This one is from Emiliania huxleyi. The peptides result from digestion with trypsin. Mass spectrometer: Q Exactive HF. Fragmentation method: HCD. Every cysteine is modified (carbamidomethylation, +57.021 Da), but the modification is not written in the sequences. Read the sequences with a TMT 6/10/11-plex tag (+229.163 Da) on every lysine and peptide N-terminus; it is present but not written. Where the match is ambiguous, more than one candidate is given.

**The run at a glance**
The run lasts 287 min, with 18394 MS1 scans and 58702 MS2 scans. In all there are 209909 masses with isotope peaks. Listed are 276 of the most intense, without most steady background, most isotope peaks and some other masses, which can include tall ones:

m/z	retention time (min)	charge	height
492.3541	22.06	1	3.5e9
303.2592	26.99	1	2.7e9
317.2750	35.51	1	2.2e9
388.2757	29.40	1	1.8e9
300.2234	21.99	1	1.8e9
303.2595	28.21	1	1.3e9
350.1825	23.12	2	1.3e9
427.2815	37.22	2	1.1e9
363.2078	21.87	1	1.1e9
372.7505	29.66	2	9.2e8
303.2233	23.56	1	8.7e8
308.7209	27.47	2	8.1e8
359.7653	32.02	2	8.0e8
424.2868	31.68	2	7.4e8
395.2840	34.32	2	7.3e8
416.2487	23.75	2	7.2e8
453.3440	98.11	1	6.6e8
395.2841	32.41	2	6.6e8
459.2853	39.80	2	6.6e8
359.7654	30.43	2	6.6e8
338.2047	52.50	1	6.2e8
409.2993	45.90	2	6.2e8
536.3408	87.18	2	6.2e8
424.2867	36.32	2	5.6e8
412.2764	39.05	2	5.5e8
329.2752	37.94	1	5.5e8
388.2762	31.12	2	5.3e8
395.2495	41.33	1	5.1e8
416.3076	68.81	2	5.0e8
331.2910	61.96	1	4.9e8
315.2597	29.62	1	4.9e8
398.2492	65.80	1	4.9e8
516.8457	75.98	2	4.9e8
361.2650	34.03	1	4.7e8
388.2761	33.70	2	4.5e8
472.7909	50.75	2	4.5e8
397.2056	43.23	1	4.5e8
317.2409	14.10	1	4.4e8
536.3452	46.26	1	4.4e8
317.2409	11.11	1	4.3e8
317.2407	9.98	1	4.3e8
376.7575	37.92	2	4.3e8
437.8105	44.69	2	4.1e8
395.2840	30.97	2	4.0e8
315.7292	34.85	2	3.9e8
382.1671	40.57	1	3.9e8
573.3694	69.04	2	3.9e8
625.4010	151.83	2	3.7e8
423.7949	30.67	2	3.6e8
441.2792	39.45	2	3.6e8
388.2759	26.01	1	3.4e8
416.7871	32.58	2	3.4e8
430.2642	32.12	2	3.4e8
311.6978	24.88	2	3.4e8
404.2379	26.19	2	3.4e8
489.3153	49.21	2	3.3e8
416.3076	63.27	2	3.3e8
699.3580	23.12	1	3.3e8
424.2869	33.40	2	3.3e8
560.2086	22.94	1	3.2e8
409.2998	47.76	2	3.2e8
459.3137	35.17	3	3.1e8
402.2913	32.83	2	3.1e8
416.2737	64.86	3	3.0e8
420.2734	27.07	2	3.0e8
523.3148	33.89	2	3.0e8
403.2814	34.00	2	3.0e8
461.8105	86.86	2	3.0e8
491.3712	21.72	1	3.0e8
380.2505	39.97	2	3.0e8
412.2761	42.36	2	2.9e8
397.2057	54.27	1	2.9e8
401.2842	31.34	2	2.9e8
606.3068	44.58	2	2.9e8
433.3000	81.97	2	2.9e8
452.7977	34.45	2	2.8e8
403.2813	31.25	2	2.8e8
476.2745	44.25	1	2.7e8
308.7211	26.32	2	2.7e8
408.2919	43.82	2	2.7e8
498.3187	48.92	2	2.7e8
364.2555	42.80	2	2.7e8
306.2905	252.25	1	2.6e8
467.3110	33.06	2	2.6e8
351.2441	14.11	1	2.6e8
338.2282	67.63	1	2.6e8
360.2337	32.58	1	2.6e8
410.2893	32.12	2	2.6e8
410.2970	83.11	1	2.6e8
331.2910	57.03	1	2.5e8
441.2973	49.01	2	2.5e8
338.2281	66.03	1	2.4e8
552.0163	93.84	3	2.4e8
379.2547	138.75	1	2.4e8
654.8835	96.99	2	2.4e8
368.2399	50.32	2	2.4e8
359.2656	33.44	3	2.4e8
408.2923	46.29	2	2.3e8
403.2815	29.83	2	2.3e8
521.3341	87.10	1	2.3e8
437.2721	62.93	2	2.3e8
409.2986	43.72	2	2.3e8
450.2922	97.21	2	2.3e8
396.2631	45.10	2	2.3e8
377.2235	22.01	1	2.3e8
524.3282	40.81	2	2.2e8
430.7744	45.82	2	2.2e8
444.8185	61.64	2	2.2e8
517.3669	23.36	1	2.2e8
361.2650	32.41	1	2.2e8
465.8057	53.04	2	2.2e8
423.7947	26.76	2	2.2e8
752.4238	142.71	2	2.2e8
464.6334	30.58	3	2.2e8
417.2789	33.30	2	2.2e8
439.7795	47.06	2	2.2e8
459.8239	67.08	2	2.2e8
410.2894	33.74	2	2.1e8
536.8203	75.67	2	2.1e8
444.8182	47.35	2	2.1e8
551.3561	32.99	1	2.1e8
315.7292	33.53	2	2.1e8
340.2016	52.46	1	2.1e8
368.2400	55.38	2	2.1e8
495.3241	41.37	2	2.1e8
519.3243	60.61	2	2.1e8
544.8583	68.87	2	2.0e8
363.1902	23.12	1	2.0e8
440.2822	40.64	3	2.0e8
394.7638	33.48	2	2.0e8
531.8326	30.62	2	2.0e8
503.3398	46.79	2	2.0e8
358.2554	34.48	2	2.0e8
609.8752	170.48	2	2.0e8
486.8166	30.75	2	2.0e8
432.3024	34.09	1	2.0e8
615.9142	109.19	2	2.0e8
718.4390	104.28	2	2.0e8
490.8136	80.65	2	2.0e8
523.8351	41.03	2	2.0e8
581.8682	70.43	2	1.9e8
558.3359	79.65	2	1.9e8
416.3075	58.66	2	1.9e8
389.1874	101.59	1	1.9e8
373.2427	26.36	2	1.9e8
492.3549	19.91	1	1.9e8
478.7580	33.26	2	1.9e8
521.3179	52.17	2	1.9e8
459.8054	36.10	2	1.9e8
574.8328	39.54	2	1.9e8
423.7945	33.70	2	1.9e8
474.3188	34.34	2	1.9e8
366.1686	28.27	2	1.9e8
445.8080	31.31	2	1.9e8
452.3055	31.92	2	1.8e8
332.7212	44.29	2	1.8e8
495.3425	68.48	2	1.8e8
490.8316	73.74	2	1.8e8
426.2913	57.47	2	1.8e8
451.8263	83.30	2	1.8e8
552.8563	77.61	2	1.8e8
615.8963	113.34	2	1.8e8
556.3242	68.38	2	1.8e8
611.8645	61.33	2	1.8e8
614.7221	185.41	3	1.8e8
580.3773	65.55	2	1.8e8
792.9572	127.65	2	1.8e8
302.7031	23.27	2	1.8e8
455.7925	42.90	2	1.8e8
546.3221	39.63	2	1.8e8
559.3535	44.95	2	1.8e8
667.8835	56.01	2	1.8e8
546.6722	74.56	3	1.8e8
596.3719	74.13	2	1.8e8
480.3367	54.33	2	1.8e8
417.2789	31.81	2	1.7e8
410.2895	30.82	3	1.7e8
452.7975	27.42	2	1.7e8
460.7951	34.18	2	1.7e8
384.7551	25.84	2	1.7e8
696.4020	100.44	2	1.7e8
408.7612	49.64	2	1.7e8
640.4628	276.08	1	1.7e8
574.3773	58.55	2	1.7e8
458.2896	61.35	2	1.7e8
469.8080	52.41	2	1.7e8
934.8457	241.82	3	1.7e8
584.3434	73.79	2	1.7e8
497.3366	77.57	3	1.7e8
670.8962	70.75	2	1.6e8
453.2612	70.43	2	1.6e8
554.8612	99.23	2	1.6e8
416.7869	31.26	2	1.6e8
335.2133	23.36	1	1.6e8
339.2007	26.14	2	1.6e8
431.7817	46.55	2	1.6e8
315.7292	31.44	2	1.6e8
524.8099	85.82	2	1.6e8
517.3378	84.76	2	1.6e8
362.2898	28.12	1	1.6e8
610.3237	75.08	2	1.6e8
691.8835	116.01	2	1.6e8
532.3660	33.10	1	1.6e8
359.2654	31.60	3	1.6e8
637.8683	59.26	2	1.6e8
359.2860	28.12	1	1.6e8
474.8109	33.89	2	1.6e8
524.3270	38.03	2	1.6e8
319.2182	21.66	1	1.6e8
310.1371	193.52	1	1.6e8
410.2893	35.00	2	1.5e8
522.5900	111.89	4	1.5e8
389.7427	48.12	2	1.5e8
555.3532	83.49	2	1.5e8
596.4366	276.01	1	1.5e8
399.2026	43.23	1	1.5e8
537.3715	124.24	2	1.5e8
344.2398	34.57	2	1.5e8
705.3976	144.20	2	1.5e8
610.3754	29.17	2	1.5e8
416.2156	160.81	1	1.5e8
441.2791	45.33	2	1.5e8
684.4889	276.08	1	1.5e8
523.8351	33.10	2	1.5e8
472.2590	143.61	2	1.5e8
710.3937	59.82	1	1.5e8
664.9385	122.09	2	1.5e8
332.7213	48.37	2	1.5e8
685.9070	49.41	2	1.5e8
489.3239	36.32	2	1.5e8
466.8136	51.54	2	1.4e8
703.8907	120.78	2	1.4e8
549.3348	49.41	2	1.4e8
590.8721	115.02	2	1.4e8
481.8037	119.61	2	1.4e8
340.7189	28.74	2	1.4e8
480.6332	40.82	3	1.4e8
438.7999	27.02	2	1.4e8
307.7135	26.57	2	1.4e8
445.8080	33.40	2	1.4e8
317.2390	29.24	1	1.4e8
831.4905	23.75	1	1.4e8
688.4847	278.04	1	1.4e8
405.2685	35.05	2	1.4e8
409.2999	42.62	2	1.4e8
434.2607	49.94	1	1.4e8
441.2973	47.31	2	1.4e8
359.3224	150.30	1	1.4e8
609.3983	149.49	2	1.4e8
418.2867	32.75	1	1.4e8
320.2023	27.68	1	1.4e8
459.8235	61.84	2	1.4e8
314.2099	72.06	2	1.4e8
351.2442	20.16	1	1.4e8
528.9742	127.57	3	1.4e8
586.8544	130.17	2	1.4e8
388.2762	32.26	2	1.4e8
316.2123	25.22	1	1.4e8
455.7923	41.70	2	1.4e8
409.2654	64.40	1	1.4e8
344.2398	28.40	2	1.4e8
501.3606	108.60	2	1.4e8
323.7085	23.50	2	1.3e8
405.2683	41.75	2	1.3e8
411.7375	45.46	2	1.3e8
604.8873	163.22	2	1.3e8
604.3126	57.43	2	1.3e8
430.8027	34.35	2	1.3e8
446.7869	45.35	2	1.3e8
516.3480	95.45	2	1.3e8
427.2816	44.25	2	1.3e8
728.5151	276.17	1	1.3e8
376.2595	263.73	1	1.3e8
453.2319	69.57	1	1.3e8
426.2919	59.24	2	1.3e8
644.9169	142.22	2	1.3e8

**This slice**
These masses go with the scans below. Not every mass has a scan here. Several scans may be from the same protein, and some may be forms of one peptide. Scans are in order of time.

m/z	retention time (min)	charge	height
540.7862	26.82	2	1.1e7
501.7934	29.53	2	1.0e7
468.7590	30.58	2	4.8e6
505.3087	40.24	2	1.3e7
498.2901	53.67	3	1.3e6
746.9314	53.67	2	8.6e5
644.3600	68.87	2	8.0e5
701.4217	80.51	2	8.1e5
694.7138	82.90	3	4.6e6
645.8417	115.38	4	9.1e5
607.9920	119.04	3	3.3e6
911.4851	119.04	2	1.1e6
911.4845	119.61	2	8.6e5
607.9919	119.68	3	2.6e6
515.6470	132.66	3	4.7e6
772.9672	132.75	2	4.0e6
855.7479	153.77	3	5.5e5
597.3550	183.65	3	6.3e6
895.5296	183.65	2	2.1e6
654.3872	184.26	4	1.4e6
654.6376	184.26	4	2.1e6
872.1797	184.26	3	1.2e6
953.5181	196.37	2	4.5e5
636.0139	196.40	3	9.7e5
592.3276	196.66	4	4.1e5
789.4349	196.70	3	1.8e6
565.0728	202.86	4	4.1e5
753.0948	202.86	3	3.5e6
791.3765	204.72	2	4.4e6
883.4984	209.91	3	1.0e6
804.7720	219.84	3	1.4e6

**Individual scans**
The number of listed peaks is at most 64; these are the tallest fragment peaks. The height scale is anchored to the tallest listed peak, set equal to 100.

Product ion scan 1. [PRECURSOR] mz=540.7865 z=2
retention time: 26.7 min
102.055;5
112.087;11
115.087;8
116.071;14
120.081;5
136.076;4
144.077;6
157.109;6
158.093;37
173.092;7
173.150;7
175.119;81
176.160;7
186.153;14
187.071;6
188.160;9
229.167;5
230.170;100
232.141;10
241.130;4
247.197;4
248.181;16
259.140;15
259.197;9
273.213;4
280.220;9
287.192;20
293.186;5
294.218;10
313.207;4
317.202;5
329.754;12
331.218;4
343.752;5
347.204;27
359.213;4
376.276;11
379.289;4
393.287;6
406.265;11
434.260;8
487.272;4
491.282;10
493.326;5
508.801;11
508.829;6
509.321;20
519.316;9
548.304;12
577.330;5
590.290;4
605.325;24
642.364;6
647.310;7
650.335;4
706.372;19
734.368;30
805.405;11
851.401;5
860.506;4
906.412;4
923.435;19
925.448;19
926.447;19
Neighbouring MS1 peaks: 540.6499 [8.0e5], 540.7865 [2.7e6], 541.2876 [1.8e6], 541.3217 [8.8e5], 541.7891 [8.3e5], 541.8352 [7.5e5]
ID: GFGGGEATR
Conf.: secure
Close rivals: none close
From: Pyruvate kinase (EMIHUDRAFT_439215, R1EEU6)
Assigned peaks: Imm-E = 102.06, Imm-R-NH3 = 112.09, Imm-F = 120.08, y1-H2O = 157.11, y1-NH3 = 158.09, y1 = 175.12, tag ion = 230.17, y2-NH3 = 259.14, a1 = 259.20, b1 = 287.19, y3 = 347.20, a2 = 406.27, b2 = 434.26, b3 = 491.28, b4 = 548.30, a5 = 577.33, y6 = 590.29, b5 = 605.33, y7 = 647.31, a6 = 706.37, b6 = 734.37, b7 = 805.41

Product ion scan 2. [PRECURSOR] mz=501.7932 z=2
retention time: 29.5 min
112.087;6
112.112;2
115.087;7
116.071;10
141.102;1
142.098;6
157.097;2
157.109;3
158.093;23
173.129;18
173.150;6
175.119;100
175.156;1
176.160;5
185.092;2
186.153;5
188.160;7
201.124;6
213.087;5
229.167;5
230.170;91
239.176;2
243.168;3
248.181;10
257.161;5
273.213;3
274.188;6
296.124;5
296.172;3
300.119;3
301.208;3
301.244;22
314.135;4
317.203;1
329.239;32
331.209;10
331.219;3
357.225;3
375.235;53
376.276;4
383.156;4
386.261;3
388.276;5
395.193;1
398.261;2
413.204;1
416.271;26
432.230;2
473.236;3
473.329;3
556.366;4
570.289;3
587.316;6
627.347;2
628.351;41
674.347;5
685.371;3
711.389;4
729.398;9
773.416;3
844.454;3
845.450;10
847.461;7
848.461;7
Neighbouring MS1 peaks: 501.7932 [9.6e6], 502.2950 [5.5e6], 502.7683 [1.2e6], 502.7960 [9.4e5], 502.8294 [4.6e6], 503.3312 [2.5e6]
ID: VSPDTVR
Conf.: probable
Close rivals: none close
From: Pyruvate kinase (EMIHUDRAFT_439215, R1EEU6)
Assigned peaks: Imm-R-NH3 = 112.09, int SP-CO = 157.10, y1-H2O = 157.11, y1-NH3 = 158.09, int TV-CO = 173.13, y1 = 175.12, int SP = 185.09, int TV = 201.12, int PD = 213.09, tag ion = 230.17, y2-NH3 = 257.16, y2 = 274.19, int PDT-H2O = 296.12, int SPD = 300.12, a1 = 301.24, int PDT = 314.14, b1 = 329.24, y3-H2O = 357.23, y3 = 375.24, a2 = 388.28, b2-H2O = 398.26, int PDTV = 413.20, b2 = 416.27, y4-NH3 = 473.24, y5-NH3 = 570.29, y5 = 587.32, b4 = 628.35, y6 = 674.35, b5-H2O = 711.39, b5 = 729.40

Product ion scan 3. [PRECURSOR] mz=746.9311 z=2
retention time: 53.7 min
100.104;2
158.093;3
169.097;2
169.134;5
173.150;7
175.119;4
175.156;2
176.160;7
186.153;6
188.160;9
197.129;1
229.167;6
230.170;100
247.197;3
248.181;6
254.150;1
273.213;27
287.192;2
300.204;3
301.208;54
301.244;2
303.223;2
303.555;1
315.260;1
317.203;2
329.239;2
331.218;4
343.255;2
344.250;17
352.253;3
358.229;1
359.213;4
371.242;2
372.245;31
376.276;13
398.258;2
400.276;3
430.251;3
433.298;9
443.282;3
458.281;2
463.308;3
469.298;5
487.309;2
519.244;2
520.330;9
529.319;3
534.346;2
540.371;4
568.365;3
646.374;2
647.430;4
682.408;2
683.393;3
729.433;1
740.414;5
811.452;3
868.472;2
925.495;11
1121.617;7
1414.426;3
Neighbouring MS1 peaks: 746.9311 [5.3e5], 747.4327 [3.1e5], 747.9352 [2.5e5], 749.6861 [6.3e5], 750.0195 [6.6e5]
ID: AAPVGGAGYSGK
Conf.: secure
Close rivals: none close
From: Pyruvate kinase (EMIHUDRAFT_439215, R1EEU6)
Assigned peaks: int AP = 169.10, int PV-CO = 169.13, int PV = 197.13, tag ion = 230.17, int PVG = 254.15, a1 = 273.21, b1 = 301.21, a2 = 344.25, b2 = 372.25, y1 = 376.28, y2 = 433.30, b3 = 469.30, y3 = 520.33, a4 = 540.37, b4 = 568.37, b6 = 682.41, y4 = 683.39, y5 = 740.41, y6 = 811.45, y7 = 868.47, y8 = 925.50, y10 = 1121.62

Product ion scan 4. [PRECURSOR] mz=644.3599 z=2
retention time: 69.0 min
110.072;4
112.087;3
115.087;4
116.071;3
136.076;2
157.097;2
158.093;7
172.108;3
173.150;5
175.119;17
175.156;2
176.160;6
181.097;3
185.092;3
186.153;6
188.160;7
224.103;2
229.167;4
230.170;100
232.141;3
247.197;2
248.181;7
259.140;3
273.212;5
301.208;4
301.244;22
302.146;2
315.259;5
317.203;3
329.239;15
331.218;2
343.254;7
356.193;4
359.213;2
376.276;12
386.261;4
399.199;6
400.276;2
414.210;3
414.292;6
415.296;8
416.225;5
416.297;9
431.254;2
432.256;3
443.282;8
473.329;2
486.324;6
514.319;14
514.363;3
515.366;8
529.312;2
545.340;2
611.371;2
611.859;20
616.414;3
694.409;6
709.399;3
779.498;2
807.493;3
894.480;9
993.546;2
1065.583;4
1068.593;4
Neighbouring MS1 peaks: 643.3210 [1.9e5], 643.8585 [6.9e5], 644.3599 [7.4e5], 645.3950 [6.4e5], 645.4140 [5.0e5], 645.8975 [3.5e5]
ID: VGGAPM[Oxidation]LPSGR with an M+1 precursor
Conf.: secure
Close rivals: none close
From: Uncharacterized protein (EMIHUDRAFT_115614, R1DJ83)
Assigned peaks: Imm-R-NH3 = 112.09, y1-NH3 = 158.09, y1 = 175.12, tag ion = 230.17, y2 = 232.14, a1 = 301.24, y3-NH3 = 302.15, b1 = 329.24, b2 = 386.26, y4-NH3 = 399.20, y8-NH3++ = 414.21, y4 = 416.23, b3 = 443.28, a4 = 486.32, b4 = 514.32, y5 = 529.31, b5 = 611.37, prec-CH4SO++ = 611.86, b6-CH4SO = 694.41, y7-CH4SO = 709.40, b7-CH4SO = 807.49, y10-CH4SO = 894.48

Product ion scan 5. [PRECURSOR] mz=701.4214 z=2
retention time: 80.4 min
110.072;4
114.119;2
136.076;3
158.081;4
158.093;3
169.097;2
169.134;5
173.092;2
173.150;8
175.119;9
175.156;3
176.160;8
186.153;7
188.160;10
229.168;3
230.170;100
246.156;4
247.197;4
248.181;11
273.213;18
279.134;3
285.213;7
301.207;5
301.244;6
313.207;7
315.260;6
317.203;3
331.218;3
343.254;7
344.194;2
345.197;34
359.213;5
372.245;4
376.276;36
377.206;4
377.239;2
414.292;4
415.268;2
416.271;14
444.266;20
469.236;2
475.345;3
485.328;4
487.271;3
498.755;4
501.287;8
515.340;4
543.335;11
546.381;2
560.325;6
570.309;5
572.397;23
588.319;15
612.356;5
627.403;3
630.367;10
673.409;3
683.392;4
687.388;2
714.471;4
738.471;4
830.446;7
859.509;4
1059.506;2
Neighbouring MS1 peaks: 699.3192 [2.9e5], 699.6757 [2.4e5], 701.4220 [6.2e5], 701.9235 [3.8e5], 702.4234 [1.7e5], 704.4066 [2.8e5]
ID: no reliable match

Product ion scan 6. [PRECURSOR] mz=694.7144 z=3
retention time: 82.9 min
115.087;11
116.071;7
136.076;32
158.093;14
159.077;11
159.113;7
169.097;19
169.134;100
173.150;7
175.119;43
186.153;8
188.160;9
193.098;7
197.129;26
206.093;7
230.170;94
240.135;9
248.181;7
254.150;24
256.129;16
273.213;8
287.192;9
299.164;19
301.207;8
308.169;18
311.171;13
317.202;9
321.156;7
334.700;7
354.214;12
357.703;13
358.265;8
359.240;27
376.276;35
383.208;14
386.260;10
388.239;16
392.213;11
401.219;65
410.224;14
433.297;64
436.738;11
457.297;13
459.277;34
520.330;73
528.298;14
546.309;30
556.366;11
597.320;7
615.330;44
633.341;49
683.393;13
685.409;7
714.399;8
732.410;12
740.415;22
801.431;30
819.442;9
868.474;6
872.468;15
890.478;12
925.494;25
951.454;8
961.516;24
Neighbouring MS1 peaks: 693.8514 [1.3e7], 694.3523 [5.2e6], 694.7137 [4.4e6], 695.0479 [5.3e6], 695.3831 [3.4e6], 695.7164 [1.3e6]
Against scan 3, this peptide measures about 589.27 Da heavier. Shared peaks include that scan's y1, y2, y3, y4, y5, y7 and y8. Moved by the same mass: scan 3's b1 to 890.48 (b8 here), b2 to 961.52 (b9 here).
ID: SAASSVSAAPVGGAGYSGK
Conf.: secure
Close rivals: none close
From: Pyruvate kinase (EMIHUDRAFT_439215, R1EEU6)
Assigned peaks: Imm-Y = 136.08, int AS = 159.08, int AP = 169.10, int PV-CO = 169.13, int PV = 197.13, tag ion = 230.17, int AAP = 240.14, int PVG = 254.15, int PVGG = 311.17, b1 = 317.20, y1-H2O = 358.27, y1 = 376.28, b2 = 388.24, y2 = 433.30, b3 = 459.28, y3 = 520.33, b4-H2O = 528.30, b4 = 546.31, b5-H2O = 615.33, b5 = 633.34, y4 = 683.39, b6-H2O = 714.40, b6 = 732.41, y5 = 740.42, b7-H2O = 801.43, b7 = 819.44, y7 = 868.47, b8-H2O = 872.47, b8 = 890.48, y8 = 925.49, b9 = 961.52

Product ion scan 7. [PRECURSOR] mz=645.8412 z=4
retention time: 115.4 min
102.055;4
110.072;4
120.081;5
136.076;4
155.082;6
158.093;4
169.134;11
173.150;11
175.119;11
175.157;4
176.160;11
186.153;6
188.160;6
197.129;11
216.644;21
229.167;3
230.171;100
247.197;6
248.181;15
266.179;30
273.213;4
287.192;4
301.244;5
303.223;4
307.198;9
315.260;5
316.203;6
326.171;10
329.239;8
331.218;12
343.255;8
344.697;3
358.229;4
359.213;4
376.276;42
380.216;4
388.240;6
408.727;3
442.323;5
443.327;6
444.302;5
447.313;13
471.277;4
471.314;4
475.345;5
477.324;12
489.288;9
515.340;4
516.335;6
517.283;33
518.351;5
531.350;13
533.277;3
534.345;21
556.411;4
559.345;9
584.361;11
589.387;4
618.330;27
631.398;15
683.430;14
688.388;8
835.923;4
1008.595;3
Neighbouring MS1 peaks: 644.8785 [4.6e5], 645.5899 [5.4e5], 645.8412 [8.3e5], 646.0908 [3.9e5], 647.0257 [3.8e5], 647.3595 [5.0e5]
ID: no peptide assigned

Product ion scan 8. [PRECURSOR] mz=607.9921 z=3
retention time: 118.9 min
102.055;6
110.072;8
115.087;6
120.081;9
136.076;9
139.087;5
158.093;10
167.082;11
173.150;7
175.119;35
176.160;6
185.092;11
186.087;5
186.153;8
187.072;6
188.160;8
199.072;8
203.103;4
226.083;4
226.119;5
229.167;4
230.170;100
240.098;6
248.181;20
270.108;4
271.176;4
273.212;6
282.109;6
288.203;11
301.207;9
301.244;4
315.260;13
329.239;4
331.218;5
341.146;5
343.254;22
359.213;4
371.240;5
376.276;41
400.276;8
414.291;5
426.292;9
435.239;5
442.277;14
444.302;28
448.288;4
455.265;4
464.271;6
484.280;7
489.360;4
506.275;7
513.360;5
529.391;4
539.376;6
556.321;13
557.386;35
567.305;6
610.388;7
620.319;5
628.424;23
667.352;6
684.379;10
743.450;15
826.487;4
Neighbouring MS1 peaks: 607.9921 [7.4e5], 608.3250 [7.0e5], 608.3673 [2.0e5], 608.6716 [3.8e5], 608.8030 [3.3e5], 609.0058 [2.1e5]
ID: ITLADTTEQNAM[Oxidation]LR
Conf.: secure
Close rivals: none close
From: Pyruvate kinase (EMIHUDRAFT_439215, R1EEU6)
Assigned peaks: Imm-E = 102.06, y1-NH3 = 158.09, y1 = 175.12, tag ion = 230.17, y2-NH3 = 271.18, y2 = 288.20, a1 = 315.26, b1 = 343.25, y3-CH4SO = 371.24, b2-H2O = 426.29, y3 = 435.24, y4-CH4SO = 442.28, b2 = 444.30, y4 = 506.28, a3 = 529.39, b3-H2O = 539.38, y5-CH4SO = 556.32, b3 = 557.39, y5 = 620.32, b4 = 628.42, y6-CH4SO = 684.38, b5 = 743.45, b6-H2O = 826.49

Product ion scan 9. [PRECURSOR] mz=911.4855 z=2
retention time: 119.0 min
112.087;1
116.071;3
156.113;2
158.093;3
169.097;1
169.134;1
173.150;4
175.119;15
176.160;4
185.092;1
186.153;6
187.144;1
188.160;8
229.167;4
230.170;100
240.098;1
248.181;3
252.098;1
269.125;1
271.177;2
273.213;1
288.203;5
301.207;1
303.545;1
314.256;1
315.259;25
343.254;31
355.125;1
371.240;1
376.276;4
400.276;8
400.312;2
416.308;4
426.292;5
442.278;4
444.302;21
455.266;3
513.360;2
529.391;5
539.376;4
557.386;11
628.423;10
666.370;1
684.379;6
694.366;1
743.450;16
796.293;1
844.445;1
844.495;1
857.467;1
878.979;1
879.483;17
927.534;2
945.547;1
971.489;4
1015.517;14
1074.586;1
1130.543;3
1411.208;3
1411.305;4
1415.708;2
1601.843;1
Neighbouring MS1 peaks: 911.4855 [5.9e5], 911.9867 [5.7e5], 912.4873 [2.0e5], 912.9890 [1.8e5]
The same neutral mass as scan 8, at another charge and at about the same time. Recurring here: that scan's b1, b2, b3, b4, b5, y1 and y2.
ID: ITLADTTEQNAM[Oxidation]LR
Conf.: secure
Close rivals: none close
From: Pyruvate kinase (EMIHUDRAFT_439215, R1EEU6)
Assigned peaks: Imm-R-NH3 = 112.09, y1-NH3 = 158.09, y1 = 175.12, tag ion = 230.17, y2-NH3 = 271.18, y2 = 288.20, a1 = 315.26, b1 = 343.25, y3-CH4SO = 371.24, a2 = 416.31, b2-H2O = 426.29, y4-CH4SO = 442.28, b2 = 444.30, a3 = 529.39, b3-H2O = 539.38, b3 = 557.39, b4 = 628.42, y6-CH4SO = 684.38, b5 = 743.45, b6 = 844.50, prec-CH4SO++ = 879.48, b7-H2O = 927.53, b7 = 945.55, y9-CH4SO = 1015.52, b8 = 1074.59, y10-CH4SO = 1130.54, y13-CH4SO = 1415.71

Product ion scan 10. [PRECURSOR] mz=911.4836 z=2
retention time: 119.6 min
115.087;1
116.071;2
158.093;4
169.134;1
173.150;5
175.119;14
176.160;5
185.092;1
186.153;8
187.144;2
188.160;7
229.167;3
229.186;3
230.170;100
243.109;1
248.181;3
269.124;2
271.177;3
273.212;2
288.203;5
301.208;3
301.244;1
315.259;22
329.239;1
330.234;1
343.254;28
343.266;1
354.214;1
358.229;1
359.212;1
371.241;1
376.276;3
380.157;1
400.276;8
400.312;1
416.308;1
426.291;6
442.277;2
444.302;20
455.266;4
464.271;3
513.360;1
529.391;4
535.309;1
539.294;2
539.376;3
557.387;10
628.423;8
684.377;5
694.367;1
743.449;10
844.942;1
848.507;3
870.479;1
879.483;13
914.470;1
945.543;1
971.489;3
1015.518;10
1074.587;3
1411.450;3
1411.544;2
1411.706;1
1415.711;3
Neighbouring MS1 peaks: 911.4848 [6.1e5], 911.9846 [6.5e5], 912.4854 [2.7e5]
The same neutral mass as scan 8, at another charge. Recurring here: scan 8's b1, b2, b3, b4, b5, y1 and y2.
ID: ITLADTTEQNAM[Oxidation]LR
Conf.: secure
Close rivals: none close
From: Pyruvate kinase (EMIHUDRAFT_439215, R1EEU6)
Assigned peaks: y1-NH3 = 158.09, y1 = 175.12, tag ion = 230.17, y2-NH3 = 271.18, y2 = 288.20, a1 = 315.26, b1 = 343.25, y3-CH4SO = 371.24, a2 = 416.31, b2-H2O = 426.29, y4-CH4SO = 442.28, b2 = 444.30, a3 = 529.39, b3-H2O = 539.38, b3 = 557.39, b4 = 628.42, y6-CH4SO = 684.38, b5 = 743.45, prec-CH4SO++ = 879.48, y8-CH4SO = 914.47, b7 = 945.54, y9-CH4SO = 1015.52, b8 = 1074.59, y13-CH4SO = 1415.71

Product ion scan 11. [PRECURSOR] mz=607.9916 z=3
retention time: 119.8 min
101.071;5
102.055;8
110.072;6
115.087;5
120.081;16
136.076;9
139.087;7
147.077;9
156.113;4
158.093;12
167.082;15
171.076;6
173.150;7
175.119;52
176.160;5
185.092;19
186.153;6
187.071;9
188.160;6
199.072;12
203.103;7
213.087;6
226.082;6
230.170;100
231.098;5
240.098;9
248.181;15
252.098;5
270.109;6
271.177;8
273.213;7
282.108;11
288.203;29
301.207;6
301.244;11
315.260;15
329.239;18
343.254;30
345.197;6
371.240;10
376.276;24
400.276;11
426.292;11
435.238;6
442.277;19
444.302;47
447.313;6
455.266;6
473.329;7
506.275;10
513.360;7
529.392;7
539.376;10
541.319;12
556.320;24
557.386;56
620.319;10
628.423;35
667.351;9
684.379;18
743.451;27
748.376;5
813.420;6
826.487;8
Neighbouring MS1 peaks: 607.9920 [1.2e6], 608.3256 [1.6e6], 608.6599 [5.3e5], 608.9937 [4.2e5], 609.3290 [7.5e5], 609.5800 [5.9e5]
The same neutral mass as scan 10, in a different charge state and at about the same time. Shared peaks include that scan's b1, b2, b3, b4, b5, y1 and y2.
ID: ITLADTTEQNAM[Oxidation]LR
Conf.: secure
Close rivals: none close
From: Pyruvate kinase (EMIHUDRAFT_439215, R1EEU6)
Assigned peaks: Imm-Q = 101.07, Imm-E = 102.06, y1-NH3 = 158.09, y1 = 175.12, int TT-H2O = 185.09, int AD = 187.07, int TT = 203.10, int TE-H2O = 213.09, tag ion = 230.17, int TE = 231.10, y2-NH3 = 271.18, y2 = 288.20, a1 = 315.26, b1 = 343.25, y3-CH4SO = 371.24, b2-H2O = 426.29, y3 = 435.24, y4-CH4SO = 442.28, b2 = 444.30, y4 = 506.28, a3 = 529.39, b3-H2O = 539.38, y5-CH4SO = 556.32, b3 = 557.39, y5 = 620.32, b4 = 628.42, y6-CH4SO = 684.38, b5 = 743.45, y6 = 748.38, y7-CH4SO = 813.42, b6-H2O = 826.49

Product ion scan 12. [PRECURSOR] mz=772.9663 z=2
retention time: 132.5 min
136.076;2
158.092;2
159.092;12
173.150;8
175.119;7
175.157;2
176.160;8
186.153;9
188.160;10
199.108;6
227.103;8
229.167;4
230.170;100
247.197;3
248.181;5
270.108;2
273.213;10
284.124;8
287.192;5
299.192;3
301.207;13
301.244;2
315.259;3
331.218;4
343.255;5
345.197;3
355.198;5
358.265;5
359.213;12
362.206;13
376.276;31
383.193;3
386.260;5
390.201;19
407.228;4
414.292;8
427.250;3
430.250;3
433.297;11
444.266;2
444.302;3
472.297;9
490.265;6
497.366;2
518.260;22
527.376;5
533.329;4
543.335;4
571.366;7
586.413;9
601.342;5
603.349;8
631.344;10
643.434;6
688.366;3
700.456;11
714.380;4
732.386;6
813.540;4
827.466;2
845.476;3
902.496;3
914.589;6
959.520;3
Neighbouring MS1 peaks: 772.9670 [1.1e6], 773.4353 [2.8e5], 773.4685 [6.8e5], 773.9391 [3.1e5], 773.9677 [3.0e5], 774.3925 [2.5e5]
ID: CQITIGGPLK
Conf.: secure
Close rivals: none close
From: Pyruvate kinase (EMIHUDRAFT_439215, R1EEU6)
Assigned peaks: tag ion = 230.17, y1-H2O = 358.27, a1 = 362.21, y1 = 376.28, b1 = 390.20, a2 = 490.27, b2 = 518.26, y3 = 586.41, a3 = 603.35, b3 = 631.34, y4 = 643.43, y5 = 700.46, b4-H2O = 714.38, b4 = 732.39, y6 = 813.54, b5-H2O = 827.47, b5 = 845.48, b6 = 902.50, y7 = 914.59, b7 = 959.52

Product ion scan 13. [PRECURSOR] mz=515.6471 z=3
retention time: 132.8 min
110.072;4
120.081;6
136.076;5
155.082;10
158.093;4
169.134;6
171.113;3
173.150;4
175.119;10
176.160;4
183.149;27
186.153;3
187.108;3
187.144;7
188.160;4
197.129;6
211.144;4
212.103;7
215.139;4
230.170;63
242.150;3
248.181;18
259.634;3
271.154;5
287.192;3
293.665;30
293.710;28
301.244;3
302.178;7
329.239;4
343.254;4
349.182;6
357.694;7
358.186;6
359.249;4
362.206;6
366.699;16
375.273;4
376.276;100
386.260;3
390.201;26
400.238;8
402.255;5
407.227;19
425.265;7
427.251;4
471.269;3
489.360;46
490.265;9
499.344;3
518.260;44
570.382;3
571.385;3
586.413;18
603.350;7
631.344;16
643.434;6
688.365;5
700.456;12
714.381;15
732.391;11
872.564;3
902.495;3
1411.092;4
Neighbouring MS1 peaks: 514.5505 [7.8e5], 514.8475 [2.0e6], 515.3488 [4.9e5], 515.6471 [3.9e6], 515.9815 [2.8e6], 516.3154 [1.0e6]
The same neutral mass as scan 12, at another charge and at about the same time. The peaks in common include scan 12's b2, b3, b4, b6, y1, y3, y4 and y5.
ID: CQITIGGPLK
Conf.: secure
Close rivals: none close
From: Pyruvate kinase (EMIHUDRAFT_439215, R1EEU6)
Assigned peaks: int GP = 155.08, int IG = 171.11, int PL-CO = 183.15, int IT-CO = 187.14, int IT-H2O = 197.13, int PL = 211.14, int GGP = 212.10, int IT = 215.14, tag ion = 230.17, int QI = 242.15, y3++ = 293.71, y1-NH3 = 359.25, a1 = 362.21, y1 = 376.28, b1 = 390.20, y2 = 489.36, a2 = 490.27, b2 = 518.26, y3 = 586.41, a3 = 603.35, b3 = 631.34, y4 = 643.43, y5 = 700.46, b4-H2O = 714.38, b4 = 732.39, b6 = 902.50

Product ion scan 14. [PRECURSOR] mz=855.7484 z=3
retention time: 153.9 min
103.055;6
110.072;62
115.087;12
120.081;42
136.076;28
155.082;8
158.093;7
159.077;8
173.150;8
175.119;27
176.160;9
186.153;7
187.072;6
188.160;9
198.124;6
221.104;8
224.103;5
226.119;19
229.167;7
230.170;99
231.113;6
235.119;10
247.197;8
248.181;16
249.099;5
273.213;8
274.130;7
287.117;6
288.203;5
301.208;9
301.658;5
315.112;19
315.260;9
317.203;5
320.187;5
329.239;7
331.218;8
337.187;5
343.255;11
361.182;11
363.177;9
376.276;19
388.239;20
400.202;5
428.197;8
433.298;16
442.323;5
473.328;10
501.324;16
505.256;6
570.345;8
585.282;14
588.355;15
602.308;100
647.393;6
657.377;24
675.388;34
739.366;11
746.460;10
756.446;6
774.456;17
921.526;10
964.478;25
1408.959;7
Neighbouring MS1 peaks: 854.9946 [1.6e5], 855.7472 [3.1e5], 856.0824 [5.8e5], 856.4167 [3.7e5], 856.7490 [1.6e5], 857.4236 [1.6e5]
ID: TGLSSVFTGEYDDPQHPGCLR
Conf.: secure
Close rivals: none close
From: Uncharacterized protein (EMIHUDRAFT_115614, R1DJ83)
Assigned peaks: Imm-H = 110.07, Imm-F = 120.08, Imm-Y = 136.08, int PG = 155.08, y1-NH3 = 158.09, int TG = 159.08, y1 = 175.12, int GE = 187.07, int PQ-CO = 198.12, int PQ = 226.12, tag ion = 230.17, int HP = 235.12, y2 = 288.20, y5++ = 301.66, int PGC = 315.11, b1 = 331.22, int PQH = 363.18, b2 = 388.24, int PGCL = 428.20, a3 = 473.33, b3 = 501.32, y4 = 505.26, b4-H2O = 570.35, y5-NH3 = 585.28, b4 = 588.36, y5 = 602.31, a5 = 647.39, b5-H2O = 657.38, b5 = 675.39, y6 = 739.37, a6 = 746.46, b6-H2O = 756.45, b6 = 774.46, b7 = 921.53, y8 = 964.48

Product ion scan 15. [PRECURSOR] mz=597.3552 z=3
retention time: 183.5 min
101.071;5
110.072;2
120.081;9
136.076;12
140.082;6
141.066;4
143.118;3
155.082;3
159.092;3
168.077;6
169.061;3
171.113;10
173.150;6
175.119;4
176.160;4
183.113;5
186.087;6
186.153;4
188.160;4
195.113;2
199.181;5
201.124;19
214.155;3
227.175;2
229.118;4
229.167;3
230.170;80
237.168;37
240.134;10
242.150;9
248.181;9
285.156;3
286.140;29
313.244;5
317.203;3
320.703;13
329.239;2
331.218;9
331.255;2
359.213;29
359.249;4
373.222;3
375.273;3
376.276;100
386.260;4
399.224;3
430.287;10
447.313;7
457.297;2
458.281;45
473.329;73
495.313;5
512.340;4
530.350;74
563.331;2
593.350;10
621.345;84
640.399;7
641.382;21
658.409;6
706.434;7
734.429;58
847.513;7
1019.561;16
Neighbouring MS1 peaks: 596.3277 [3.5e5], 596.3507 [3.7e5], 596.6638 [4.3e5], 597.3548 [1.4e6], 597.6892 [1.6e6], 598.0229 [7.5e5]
ID: EVYILGDLQGPK
Conf.: secure
Close rivals: none close
From: Pyruvate kinase (EMIHUDRAFT_439215, R1EEU6)
Assigned peaks: Imm-Q = 101.07, Imm-Y = 136.08, int LG-CO = 143.12, int GP = 155.08, int LG = 171.11, int QG = 186.09, int IL-CO = 199.18, int DL-CO = 201.12, int LQ-CO = 214.16, int IL = 227.18, int DL = 229.12, tag ion = 230.17, y2++ = 237.17, int LQ = 242.15, int LGD = 286.14, a1 = 331.22, b1 = 359.21, y1-NH3 = 359.25, y1 = 376.28, int ILGD = 399.22, a2 = 430.29, b2 = 458.28, y2 = 473.33, y3-H2O = 512.34, y3 = 530.35, a3 = 593.35, b3 = 621.35, y4-H2O = 640.40, y4-NH3 = 641.38, y4 = 658.41, a4 = 706.43, b4 = 734.43, b5 = 847.51, b7 = 1019.56

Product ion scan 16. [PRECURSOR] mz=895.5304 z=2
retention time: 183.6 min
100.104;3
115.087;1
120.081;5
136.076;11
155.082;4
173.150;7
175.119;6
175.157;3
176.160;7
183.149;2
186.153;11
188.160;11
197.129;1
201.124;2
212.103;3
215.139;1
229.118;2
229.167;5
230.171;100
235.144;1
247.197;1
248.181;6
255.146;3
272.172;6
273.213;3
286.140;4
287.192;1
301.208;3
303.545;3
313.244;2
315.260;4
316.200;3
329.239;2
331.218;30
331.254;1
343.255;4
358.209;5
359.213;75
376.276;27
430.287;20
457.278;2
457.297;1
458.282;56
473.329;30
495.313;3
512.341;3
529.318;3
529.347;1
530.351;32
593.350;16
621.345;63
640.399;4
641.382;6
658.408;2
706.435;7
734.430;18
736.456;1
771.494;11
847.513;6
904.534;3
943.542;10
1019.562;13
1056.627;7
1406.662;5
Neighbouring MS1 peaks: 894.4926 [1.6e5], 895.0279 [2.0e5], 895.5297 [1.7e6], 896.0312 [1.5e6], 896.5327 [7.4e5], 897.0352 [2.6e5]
The same neutral mass as scan 15, at another charge and at about the same time. The peaks in common include that scan's b3, b4, b5, b7, y1, y2, y3 and y4.
ID: EVYILGDLQGPK
Conf.: secure
Close rivals: none close
From: Pyruvate kinase (EMIHUDRAFT_439215, R1EEU6)
Assigned peaks: Imm-Y = 136.08, int GP = 155.08, int DL-CO = 201.12, int DL = 229.12, tag ion = 230.17, int LGD = 286.14, a1 = 331.22, b1 = 359.21, y1 = 376.28, a2 = 430.29, b2 = 458.28, y2 = 473.33, y3-H2O = 512.34, y3 = 530.35, a3 = 593.35, b3 = 621.35, y4-H2O = 640.40, y4-NH3 = 641.38, y4 = 658.41, a4 = 706.44, b4 = 734.43, y5 = 771.49, b5 = 847.51, b6 = 904.53, y7 = 943.54, b7 = 1019.56, y8 = 1056.63

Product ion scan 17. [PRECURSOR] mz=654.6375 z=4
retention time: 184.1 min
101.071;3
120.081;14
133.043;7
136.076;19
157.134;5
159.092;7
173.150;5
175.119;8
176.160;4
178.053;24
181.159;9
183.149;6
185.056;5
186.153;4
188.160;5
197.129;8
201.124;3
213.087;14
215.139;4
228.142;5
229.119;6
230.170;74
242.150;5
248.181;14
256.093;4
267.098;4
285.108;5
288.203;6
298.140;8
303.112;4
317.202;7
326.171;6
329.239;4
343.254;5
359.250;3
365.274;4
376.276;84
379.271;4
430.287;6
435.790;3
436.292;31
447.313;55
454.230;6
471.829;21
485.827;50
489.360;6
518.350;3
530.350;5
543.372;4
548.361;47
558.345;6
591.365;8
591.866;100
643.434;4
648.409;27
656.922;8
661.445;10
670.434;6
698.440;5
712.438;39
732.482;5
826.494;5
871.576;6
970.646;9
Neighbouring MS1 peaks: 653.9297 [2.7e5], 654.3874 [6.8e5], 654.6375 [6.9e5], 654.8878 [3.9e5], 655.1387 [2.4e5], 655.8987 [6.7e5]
ID: KGINVPDLQIDCAALTAK with an M+1 precursor
Conf.: secure
Close rivals: none close
From: Pyruvate kinase (EMIHUDRAFT_439215, R1EEU6)
Assigned peaks: Imm-Q = 101.07, Imm-C(cam) = 133.04, int VP = 197.13, int DL-CO = 201.12, int PD = 213.09, int LT = 215.14, int DL = 229.12, tag ion = 230.17, int LQ = 242.15, int CAA = 303.11, int PDL = 326.17, y1-NH3 = 359.25, y1 = 376.28, b3++ = 379.27, y2-NH3 = 430.29, b4++ = 436.29, y2 = 447.31, int PDLQ = 454.23, b5++ = 485.83, y3-H2O = 530.35, y3 = 548.36, b7++ = 591.87, y4-H2O = 643.43, b8++ = 648.41, y4 = 661.45, b9++ = 712.44, y5 = 732.48, b11++ = 826.49, b4 = 871.58, b5 = 970.65

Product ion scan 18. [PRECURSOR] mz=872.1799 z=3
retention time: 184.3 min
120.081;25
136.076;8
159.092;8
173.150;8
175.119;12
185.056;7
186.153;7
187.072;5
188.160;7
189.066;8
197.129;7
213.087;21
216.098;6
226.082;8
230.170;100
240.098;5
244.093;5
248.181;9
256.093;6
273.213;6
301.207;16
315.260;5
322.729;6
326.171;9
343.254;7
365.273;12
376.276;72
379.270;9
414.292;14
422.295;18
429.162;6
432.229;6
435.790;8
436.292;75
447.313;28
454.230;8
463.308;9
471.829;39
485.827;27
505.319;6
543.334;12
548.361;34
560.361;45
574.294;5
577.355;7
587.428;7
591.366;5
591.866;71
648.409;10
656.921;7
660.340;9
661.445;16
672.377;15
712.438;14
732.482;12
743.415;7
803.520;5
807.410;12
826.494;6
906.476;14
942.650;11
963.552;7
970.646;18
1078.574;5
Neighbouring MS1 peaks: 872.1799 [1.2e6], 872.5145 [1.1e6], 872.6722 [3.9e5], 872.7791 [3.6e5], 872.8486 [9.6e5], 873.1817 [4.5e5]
ID: KGINVPDLQIDCAALTAK
Conf.: secure
Close rivals: none close
From: Pyruvate kinase (EMIHUDRAFT_439215, R1EEU6)
Assigned peaks: int VP = 197.13, int PD = 213.09, tag ion = 230.17, b2++ = 322.73, int PDL = 326.17, y1 = 376.28, b3++ = 379.27, b4++ = 436.29, y2 = 447.31, int PDLQ = 454.23, b5++ = 485.83, y3 = 548.36, b1 = 587.43, b7++ = 591.87, b8++ = 648.41, y4 = 661.45, b9++ = 712.44, y5 = 732.48, y6 = 803.52, b11++ = 826.49, a5 = 942.65, y7 = 963.55, b5 = 970.65, y8 = 1078.57

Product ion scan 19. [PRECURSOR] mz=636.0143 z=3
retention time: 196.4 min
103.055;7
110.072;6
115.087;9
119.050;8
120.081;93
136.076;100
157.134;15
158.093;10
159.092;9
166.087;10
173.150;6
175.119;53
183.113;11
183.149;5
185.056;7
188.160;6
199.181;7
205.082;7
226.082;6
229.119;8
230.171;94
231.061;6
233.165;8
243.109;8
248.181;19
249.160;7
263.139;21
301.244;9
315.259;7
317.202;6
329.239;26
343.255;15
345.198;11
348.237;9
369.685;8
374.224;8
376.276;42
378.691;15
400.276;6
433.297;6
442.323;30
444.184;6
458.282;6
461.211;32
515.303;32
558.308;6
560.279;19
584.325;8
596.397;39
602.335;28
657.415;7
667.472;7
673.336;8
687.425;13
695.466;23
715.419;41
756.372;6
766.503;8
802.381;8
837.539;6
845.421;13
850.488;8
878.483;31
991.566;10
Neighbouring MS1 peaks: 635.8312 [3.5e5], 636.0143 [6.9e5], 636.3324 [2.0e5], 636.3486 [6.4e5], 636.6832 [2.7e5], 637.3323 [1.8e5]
ID: LGDSLYLLNQVGNDR
Conf.: secure
Close rivals: none close
From: peptide-methionine (S)-S-oxide reductase (EHUX00137_LOCUS17574, A0A6V2R2R3)
Assigned peaks: Imm-Y = 136.08, y1-NH3 = 158.09, y1 = 175.12, tag ion = 230.17, a1 = 315.26, b1 = 343.26, b2 = 400.28, y4-NH3 = 444.18, y4 = 461.21, b3 = 515.30, y5 = 560.28, b4-H2O = 584.33, b4 = 602.34, a5 = 687.43, b5 = 715.42, y7 = 802.38, a6 = 850.49, b6 = 878.48, b7 = 991.57
Likely co-fragmented peptide: VLPGVAALDDA, 2+, precursor 635.37. Ions: y2 = 205.08, b2 = 442.32, b4 = 596.40, b5 = 695.47, b6 = 766.50, b7 = 837.54

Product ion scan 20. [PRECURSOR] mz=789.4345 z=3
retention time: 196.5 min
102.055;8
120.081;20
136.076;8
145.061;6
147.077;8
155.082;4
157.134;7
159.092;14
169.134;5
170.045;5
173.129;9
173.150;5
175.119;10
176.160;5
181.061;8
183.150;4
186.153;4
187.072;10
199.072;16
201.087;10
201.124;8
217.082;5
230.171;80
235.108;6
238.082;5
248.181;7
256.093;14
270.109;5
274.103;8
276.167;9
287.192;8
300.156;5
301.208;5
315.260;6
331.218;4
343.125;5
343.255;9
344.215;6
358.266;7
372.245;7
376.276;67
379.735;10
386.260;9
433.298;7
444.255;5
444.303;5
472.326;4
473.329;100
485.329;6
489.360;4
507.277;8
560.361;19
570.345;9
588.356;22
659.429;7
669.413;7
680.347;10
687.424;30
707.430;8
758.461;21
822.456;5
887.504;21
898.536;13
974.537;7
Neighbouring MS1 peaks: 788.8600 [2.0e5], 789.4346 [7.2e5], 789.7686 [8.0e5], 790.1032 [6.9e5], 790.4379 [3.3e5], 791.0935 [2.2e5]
ID: LTGSVAESGESIAIDFSPK
Conf.: secure
Close rivals: none close
From: Uncharacterized protein (EMIHUDRAFT_115614, R1DJ83)
Assigned peaks: Imm-E = 102.06, Imm-F = 120.08, int GS = 145.06, int SI-CO = 173.13, int GE = 187.07, int ES-H2O = 199.07, int AE = 201.09, int SI = 201.12, int ES = 217.08, tag ion = 230.17, int FS = 235.11, int ESG-H2O = 256.09, int ESG = 274.10, int VAE = 300.16, a1 = 315.26, b1 = 343.26, y1-H2O = 358.27, y1 = 376.28, b2 = 444.30, y2 = 473.33, y3 = 560.36, b4-H2O = 570.35, b4 = 588.36, a5 = 659.43, b5-H2O = 669.41, b5 = 687.42, y4 = 707.43, b6 = 758.46, y5 = 822.46, b7 = 887.50, b8 = 974.54

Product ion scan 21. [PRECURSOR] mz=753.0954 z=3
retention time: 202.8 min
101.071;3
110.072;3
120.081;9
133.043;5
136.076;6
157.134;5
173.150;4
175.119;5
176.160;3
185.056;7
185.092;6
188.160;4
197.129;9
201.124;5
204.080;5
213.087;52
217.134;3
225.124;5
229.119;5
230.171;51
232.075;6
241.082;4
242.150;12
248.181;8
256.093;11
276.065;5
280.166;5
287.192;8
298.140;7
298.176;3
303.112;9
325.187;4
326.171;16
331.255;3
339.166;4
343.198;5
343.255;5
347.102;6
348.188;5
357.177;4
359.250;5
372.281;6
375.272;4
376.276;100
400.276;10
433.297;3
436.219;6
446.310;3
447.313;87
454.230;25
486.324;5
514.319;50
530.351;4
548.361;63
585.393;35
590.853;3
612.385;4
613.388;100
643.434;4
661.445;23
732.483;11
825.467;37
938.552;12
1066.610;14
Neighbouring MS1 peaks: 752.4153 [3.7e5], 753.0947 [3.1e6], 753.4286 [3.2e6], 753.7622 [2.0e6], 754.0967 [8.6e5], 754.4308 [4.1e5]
Against scan 18, this peptide measures about 357.25 Da lighter. The peaks in common include scan 18's y1, y2, y3, y4 and y5. Moved by the same mass: that scan's b5 to 613.39 (b4 here).
ID: GINVPDLQIDCAALTAK
Conf.: secure
Close rivals: none close
From: Pyruvate kinase (EMIHUDRAFT_439215, R1EEU6)
Assigned peaks: Imm-Q = 101.07, Imm-C(cam) = 133.04, int PD-CO = 185.09, int VP = 197.13, int DL-CO = 201.12, int CA-CO = 204.08, int PD = 213.09, int DL = 229.12, tag ion = 230.17, int CA = 232.08, int LQ = 242.15, int DC = 276.07, b1 = 287.19, int CAA = 303.11, int PDL = 326.17, int DCA = 347.10, int DLQ = 357.18, y1-NH3 = 359.25, a2 = 372.28, y1 = 376.28, b2 = 400.28, y2 = 447.31, int PDLQ = 454.23, a3 = 486.32, b3 = 514.32, y3-H2O = 530.35, y3 = 548.36, a4 = 585.39, b4 = 613.39, y4-H2O = 643.43, y4 = 661.45, y5 = 732.48, b6 = 825.47, b7 = 938.55, b8 = 1066.61

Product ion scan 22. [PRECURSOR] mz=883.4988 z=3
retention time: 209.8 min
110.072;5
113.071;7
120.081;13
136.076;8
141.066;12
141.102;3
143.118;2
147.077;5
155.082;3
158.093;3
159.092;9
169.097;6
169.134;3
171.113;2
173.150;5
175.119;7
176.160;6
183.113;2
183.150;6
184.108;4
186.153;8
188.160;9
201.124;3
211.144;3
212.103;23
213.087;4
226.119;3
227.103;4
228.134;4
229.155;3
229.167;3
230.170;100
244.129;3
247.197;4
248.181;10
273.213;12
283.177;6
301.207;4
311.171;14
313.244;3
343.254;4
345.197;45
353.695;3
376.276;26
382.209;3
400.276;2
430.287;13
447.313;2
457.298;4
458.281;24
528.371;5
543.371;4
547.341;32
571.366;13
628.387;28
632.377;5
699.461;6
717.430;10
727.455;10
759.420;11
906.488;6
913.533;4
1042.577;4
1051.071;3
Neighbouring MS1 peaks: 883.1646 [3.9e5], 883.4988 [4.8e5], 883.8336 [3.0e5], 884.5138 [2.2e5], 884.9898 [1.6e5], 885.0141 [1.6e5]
ID: DLLGVWEGDGIKFPDGNK with an M+1 precursor
Conf.: secure
Close rivals: none close
From: Uncharacterized protein (EMIHUDRAFT_115614, R1DJ83)
Assigned peaks: Imm-F = 120.08, int LG-CO = 143.12, Imm-W = 159.09, int LG = 171.11, int PD = 213.09, tag ion = 230.17, b1 = 345.20, y1 = 376.28, a2 = 430.29, b2 = 458.28, int GIK = 528.37, a3 = 543.37, y3 = 547.34, b3 = 571.37, b4 = 628.39, y7++ = 632.38, a5 = 699.46, y9++ = 717.43, b5 = 727.46, y5 = 759.42, y6 = 906.49, b6 = 913.53, b7 = 1042.58, b15++ = 1051.07

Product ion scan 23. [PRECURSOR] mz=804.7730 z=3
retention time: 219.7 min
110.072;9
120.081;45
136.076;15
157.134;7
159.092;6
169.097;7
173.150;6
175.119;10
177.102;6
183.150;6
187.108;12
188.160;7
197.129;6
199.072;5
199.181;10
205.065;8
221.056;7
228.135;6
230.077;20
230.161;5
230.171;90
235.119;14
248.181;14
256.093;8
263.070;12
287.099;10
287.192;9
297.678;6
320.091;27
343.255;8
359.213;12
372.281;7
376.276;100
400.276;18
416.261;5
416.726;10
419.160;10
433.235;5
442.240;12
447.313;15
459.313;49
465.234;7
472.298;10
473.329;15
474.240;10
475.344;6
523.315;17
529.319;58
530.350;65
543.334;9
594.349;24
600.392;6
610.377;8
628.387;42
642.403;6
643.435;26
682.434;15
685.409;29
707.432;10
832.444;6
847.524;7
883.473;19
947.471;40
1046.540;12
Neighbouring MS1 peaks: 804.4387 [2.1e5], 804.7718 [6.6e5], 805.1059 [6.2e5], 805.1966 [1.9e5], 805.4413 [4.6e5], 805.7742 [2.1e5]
ID: GLEVGM[Oxidation]DVLLNDGFLAM[Oxidation]K
Conf.: secure
Close rivals: none close
From: Pyruvate kinase (EMIHUDRAFT_439215, R1EEU6)
Assigned peaks: Imm-F = 120.08, tag ion = 230.17, int NDG = 287.10, b1 = 287.19, y3++ = 297.68, int GM[Oxidation]D = 320.09, a2 = 372.28, y1 = 376.28, b2 = 400.28, int VGM[Oxidation]D = 419.16, y2-CH4SO = 459.31, y2 = 523.32, b3 = 529.32, y3-CH4SO = 530.35, y3 = 594.35, a4 = 600.39, b4-H2O = 610.38, b4 = 628.39, y4-CH4SO = 643.44, b5 = 685.41, y4 = 707.43, b6 = 832.44, y6-CH4SO = 847.52, b7-CH4SO = 883.47, b7 = 947.47, b8 = 1046.54

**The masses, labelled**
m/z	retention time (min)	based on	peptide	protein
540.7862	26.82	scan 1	GFGGGEATR	Pyruvate kinase (R1EEU6)
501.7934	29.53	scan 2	VSPDTVR	Pyruvate kinase (R1EEU6)
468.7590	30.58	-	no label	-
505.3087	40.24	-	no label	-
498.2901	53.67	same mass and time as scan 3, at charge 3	AAPVGGAGYSGK	Pyruvate kinase (R1EEU6)
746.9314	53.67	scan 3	AAPVGGAGYSGK	Pyruvate kinase (R1EEU6)
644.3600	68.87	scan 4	VGGAPM[Oxidation]LPSGR with an M+1 precursor	Uncharacterized protein (R1DJ83)
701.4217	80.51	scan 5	no label	-
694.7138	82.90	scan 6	SAASSVSAAPVGGAGYSGK	Pyruvate kinase (R1EEU6)
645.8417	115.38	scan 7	no label	-
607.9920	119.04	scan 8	ITLADTTEQNAM[Oxidation]LR	Pyruvate kinase (R1EEU6)
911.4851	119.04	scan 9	ITLADTTEQNAM[Oxidation]LR	Pyruvate kinase (R1EEU6)
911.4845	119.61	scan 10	ITLADTTEQNAM[Oxidation]LR	Pyruvate kinase (R1EEU6)
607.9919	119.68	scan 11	ITLADTTEQNAM[Oxidation]LR	Pyruvate kinase (R1EEU6)
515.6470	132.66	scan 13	CQITIGGPLK	Pyruvate kinase (R1EEU6)
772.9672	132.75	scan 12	CQITIGGPLK	Pyruvate kinase (R1EEU6)
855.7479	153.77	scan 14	TGLSSVFTGEYDDPQHPGCLR	Uncharacterized protein (R1DJ83)
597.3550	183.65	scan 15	EVYILGDLQGPK	Pyruvate kinase (R1EEU6)
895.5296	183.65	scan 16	EVYILGDLQGPK	Pyruvate kinase (R1EEU6)
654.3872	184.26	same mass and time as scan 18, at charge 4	KGINVPDLQIDCAALTAK	Pyruvate kinase (R1EEU6)
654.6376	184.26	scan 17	KGINVPDLQIDCAALTAK with an M+1 precursor	Pyruvate kinase (R1EEU6)
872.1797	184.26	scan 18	KGINVPDLQIDCAALTAK	Pyruvate kinase (R1EEU6)
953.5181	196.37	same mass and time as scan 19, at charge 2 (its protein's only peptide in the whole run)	LGDSLYLLNQVGNDR	peptide-methionine (S)-S-oxide reductase (A0A6V2R2R3) (rests on one peptide)
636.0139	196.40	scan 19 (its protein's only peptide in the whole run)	LGDSLYLLNQVGNDR	peptide-methionine (S)-S-oxide reductase (A0A6V2R2R3) (rests on one peptide)
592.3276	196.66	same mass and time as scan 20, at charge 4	LTGSVAESGESIAIDFSPK	Uncharacterized protein (R1DJ83)
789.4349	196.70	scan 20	LTGSVAESGESIAIDFSPK	Uncharacterized protein (R1DJ83)
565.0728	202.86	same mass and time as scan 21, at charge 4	GINVPDLQIDCAALTAK	Pyruvate kinase (R1EEU6)
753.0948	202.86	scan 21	GINVPDLQIDCAALTAK	Pyruvate kinase (R1EEU6)
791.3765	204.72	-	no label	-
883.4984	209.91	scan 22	DLLGVWEGDGIKFPDGNK with an M+1 precursor	Uncharacterized protein (R1DJ83)
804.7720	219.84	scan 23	GLEVGM[Oxidation]DVLLNDGFLAM[Oxidation]K	Pyruvate kinase (R1EEU6)

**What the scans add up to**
- Scans 1, 2, 3, 6, 8, 9, 10, 11, 12, 13, 15, 16, 17, 18, 21 and 23: 10 peptides of Pyruvate kinase (EMIHUDRAFT_439215, R1EEU6). These scans cover residues 38-46, 91-109, 192-203, 239-270, 275-291 and 294-311 of its 486 residues.
- Scans 4, 14, 20 and 22: 4 peptides of Uncharacterized protein (EMIHUDRAFT_115614, R1DJ83). These scans cover residues 47-67, 71-81, 109-127 and 132-149 of its 171 residues.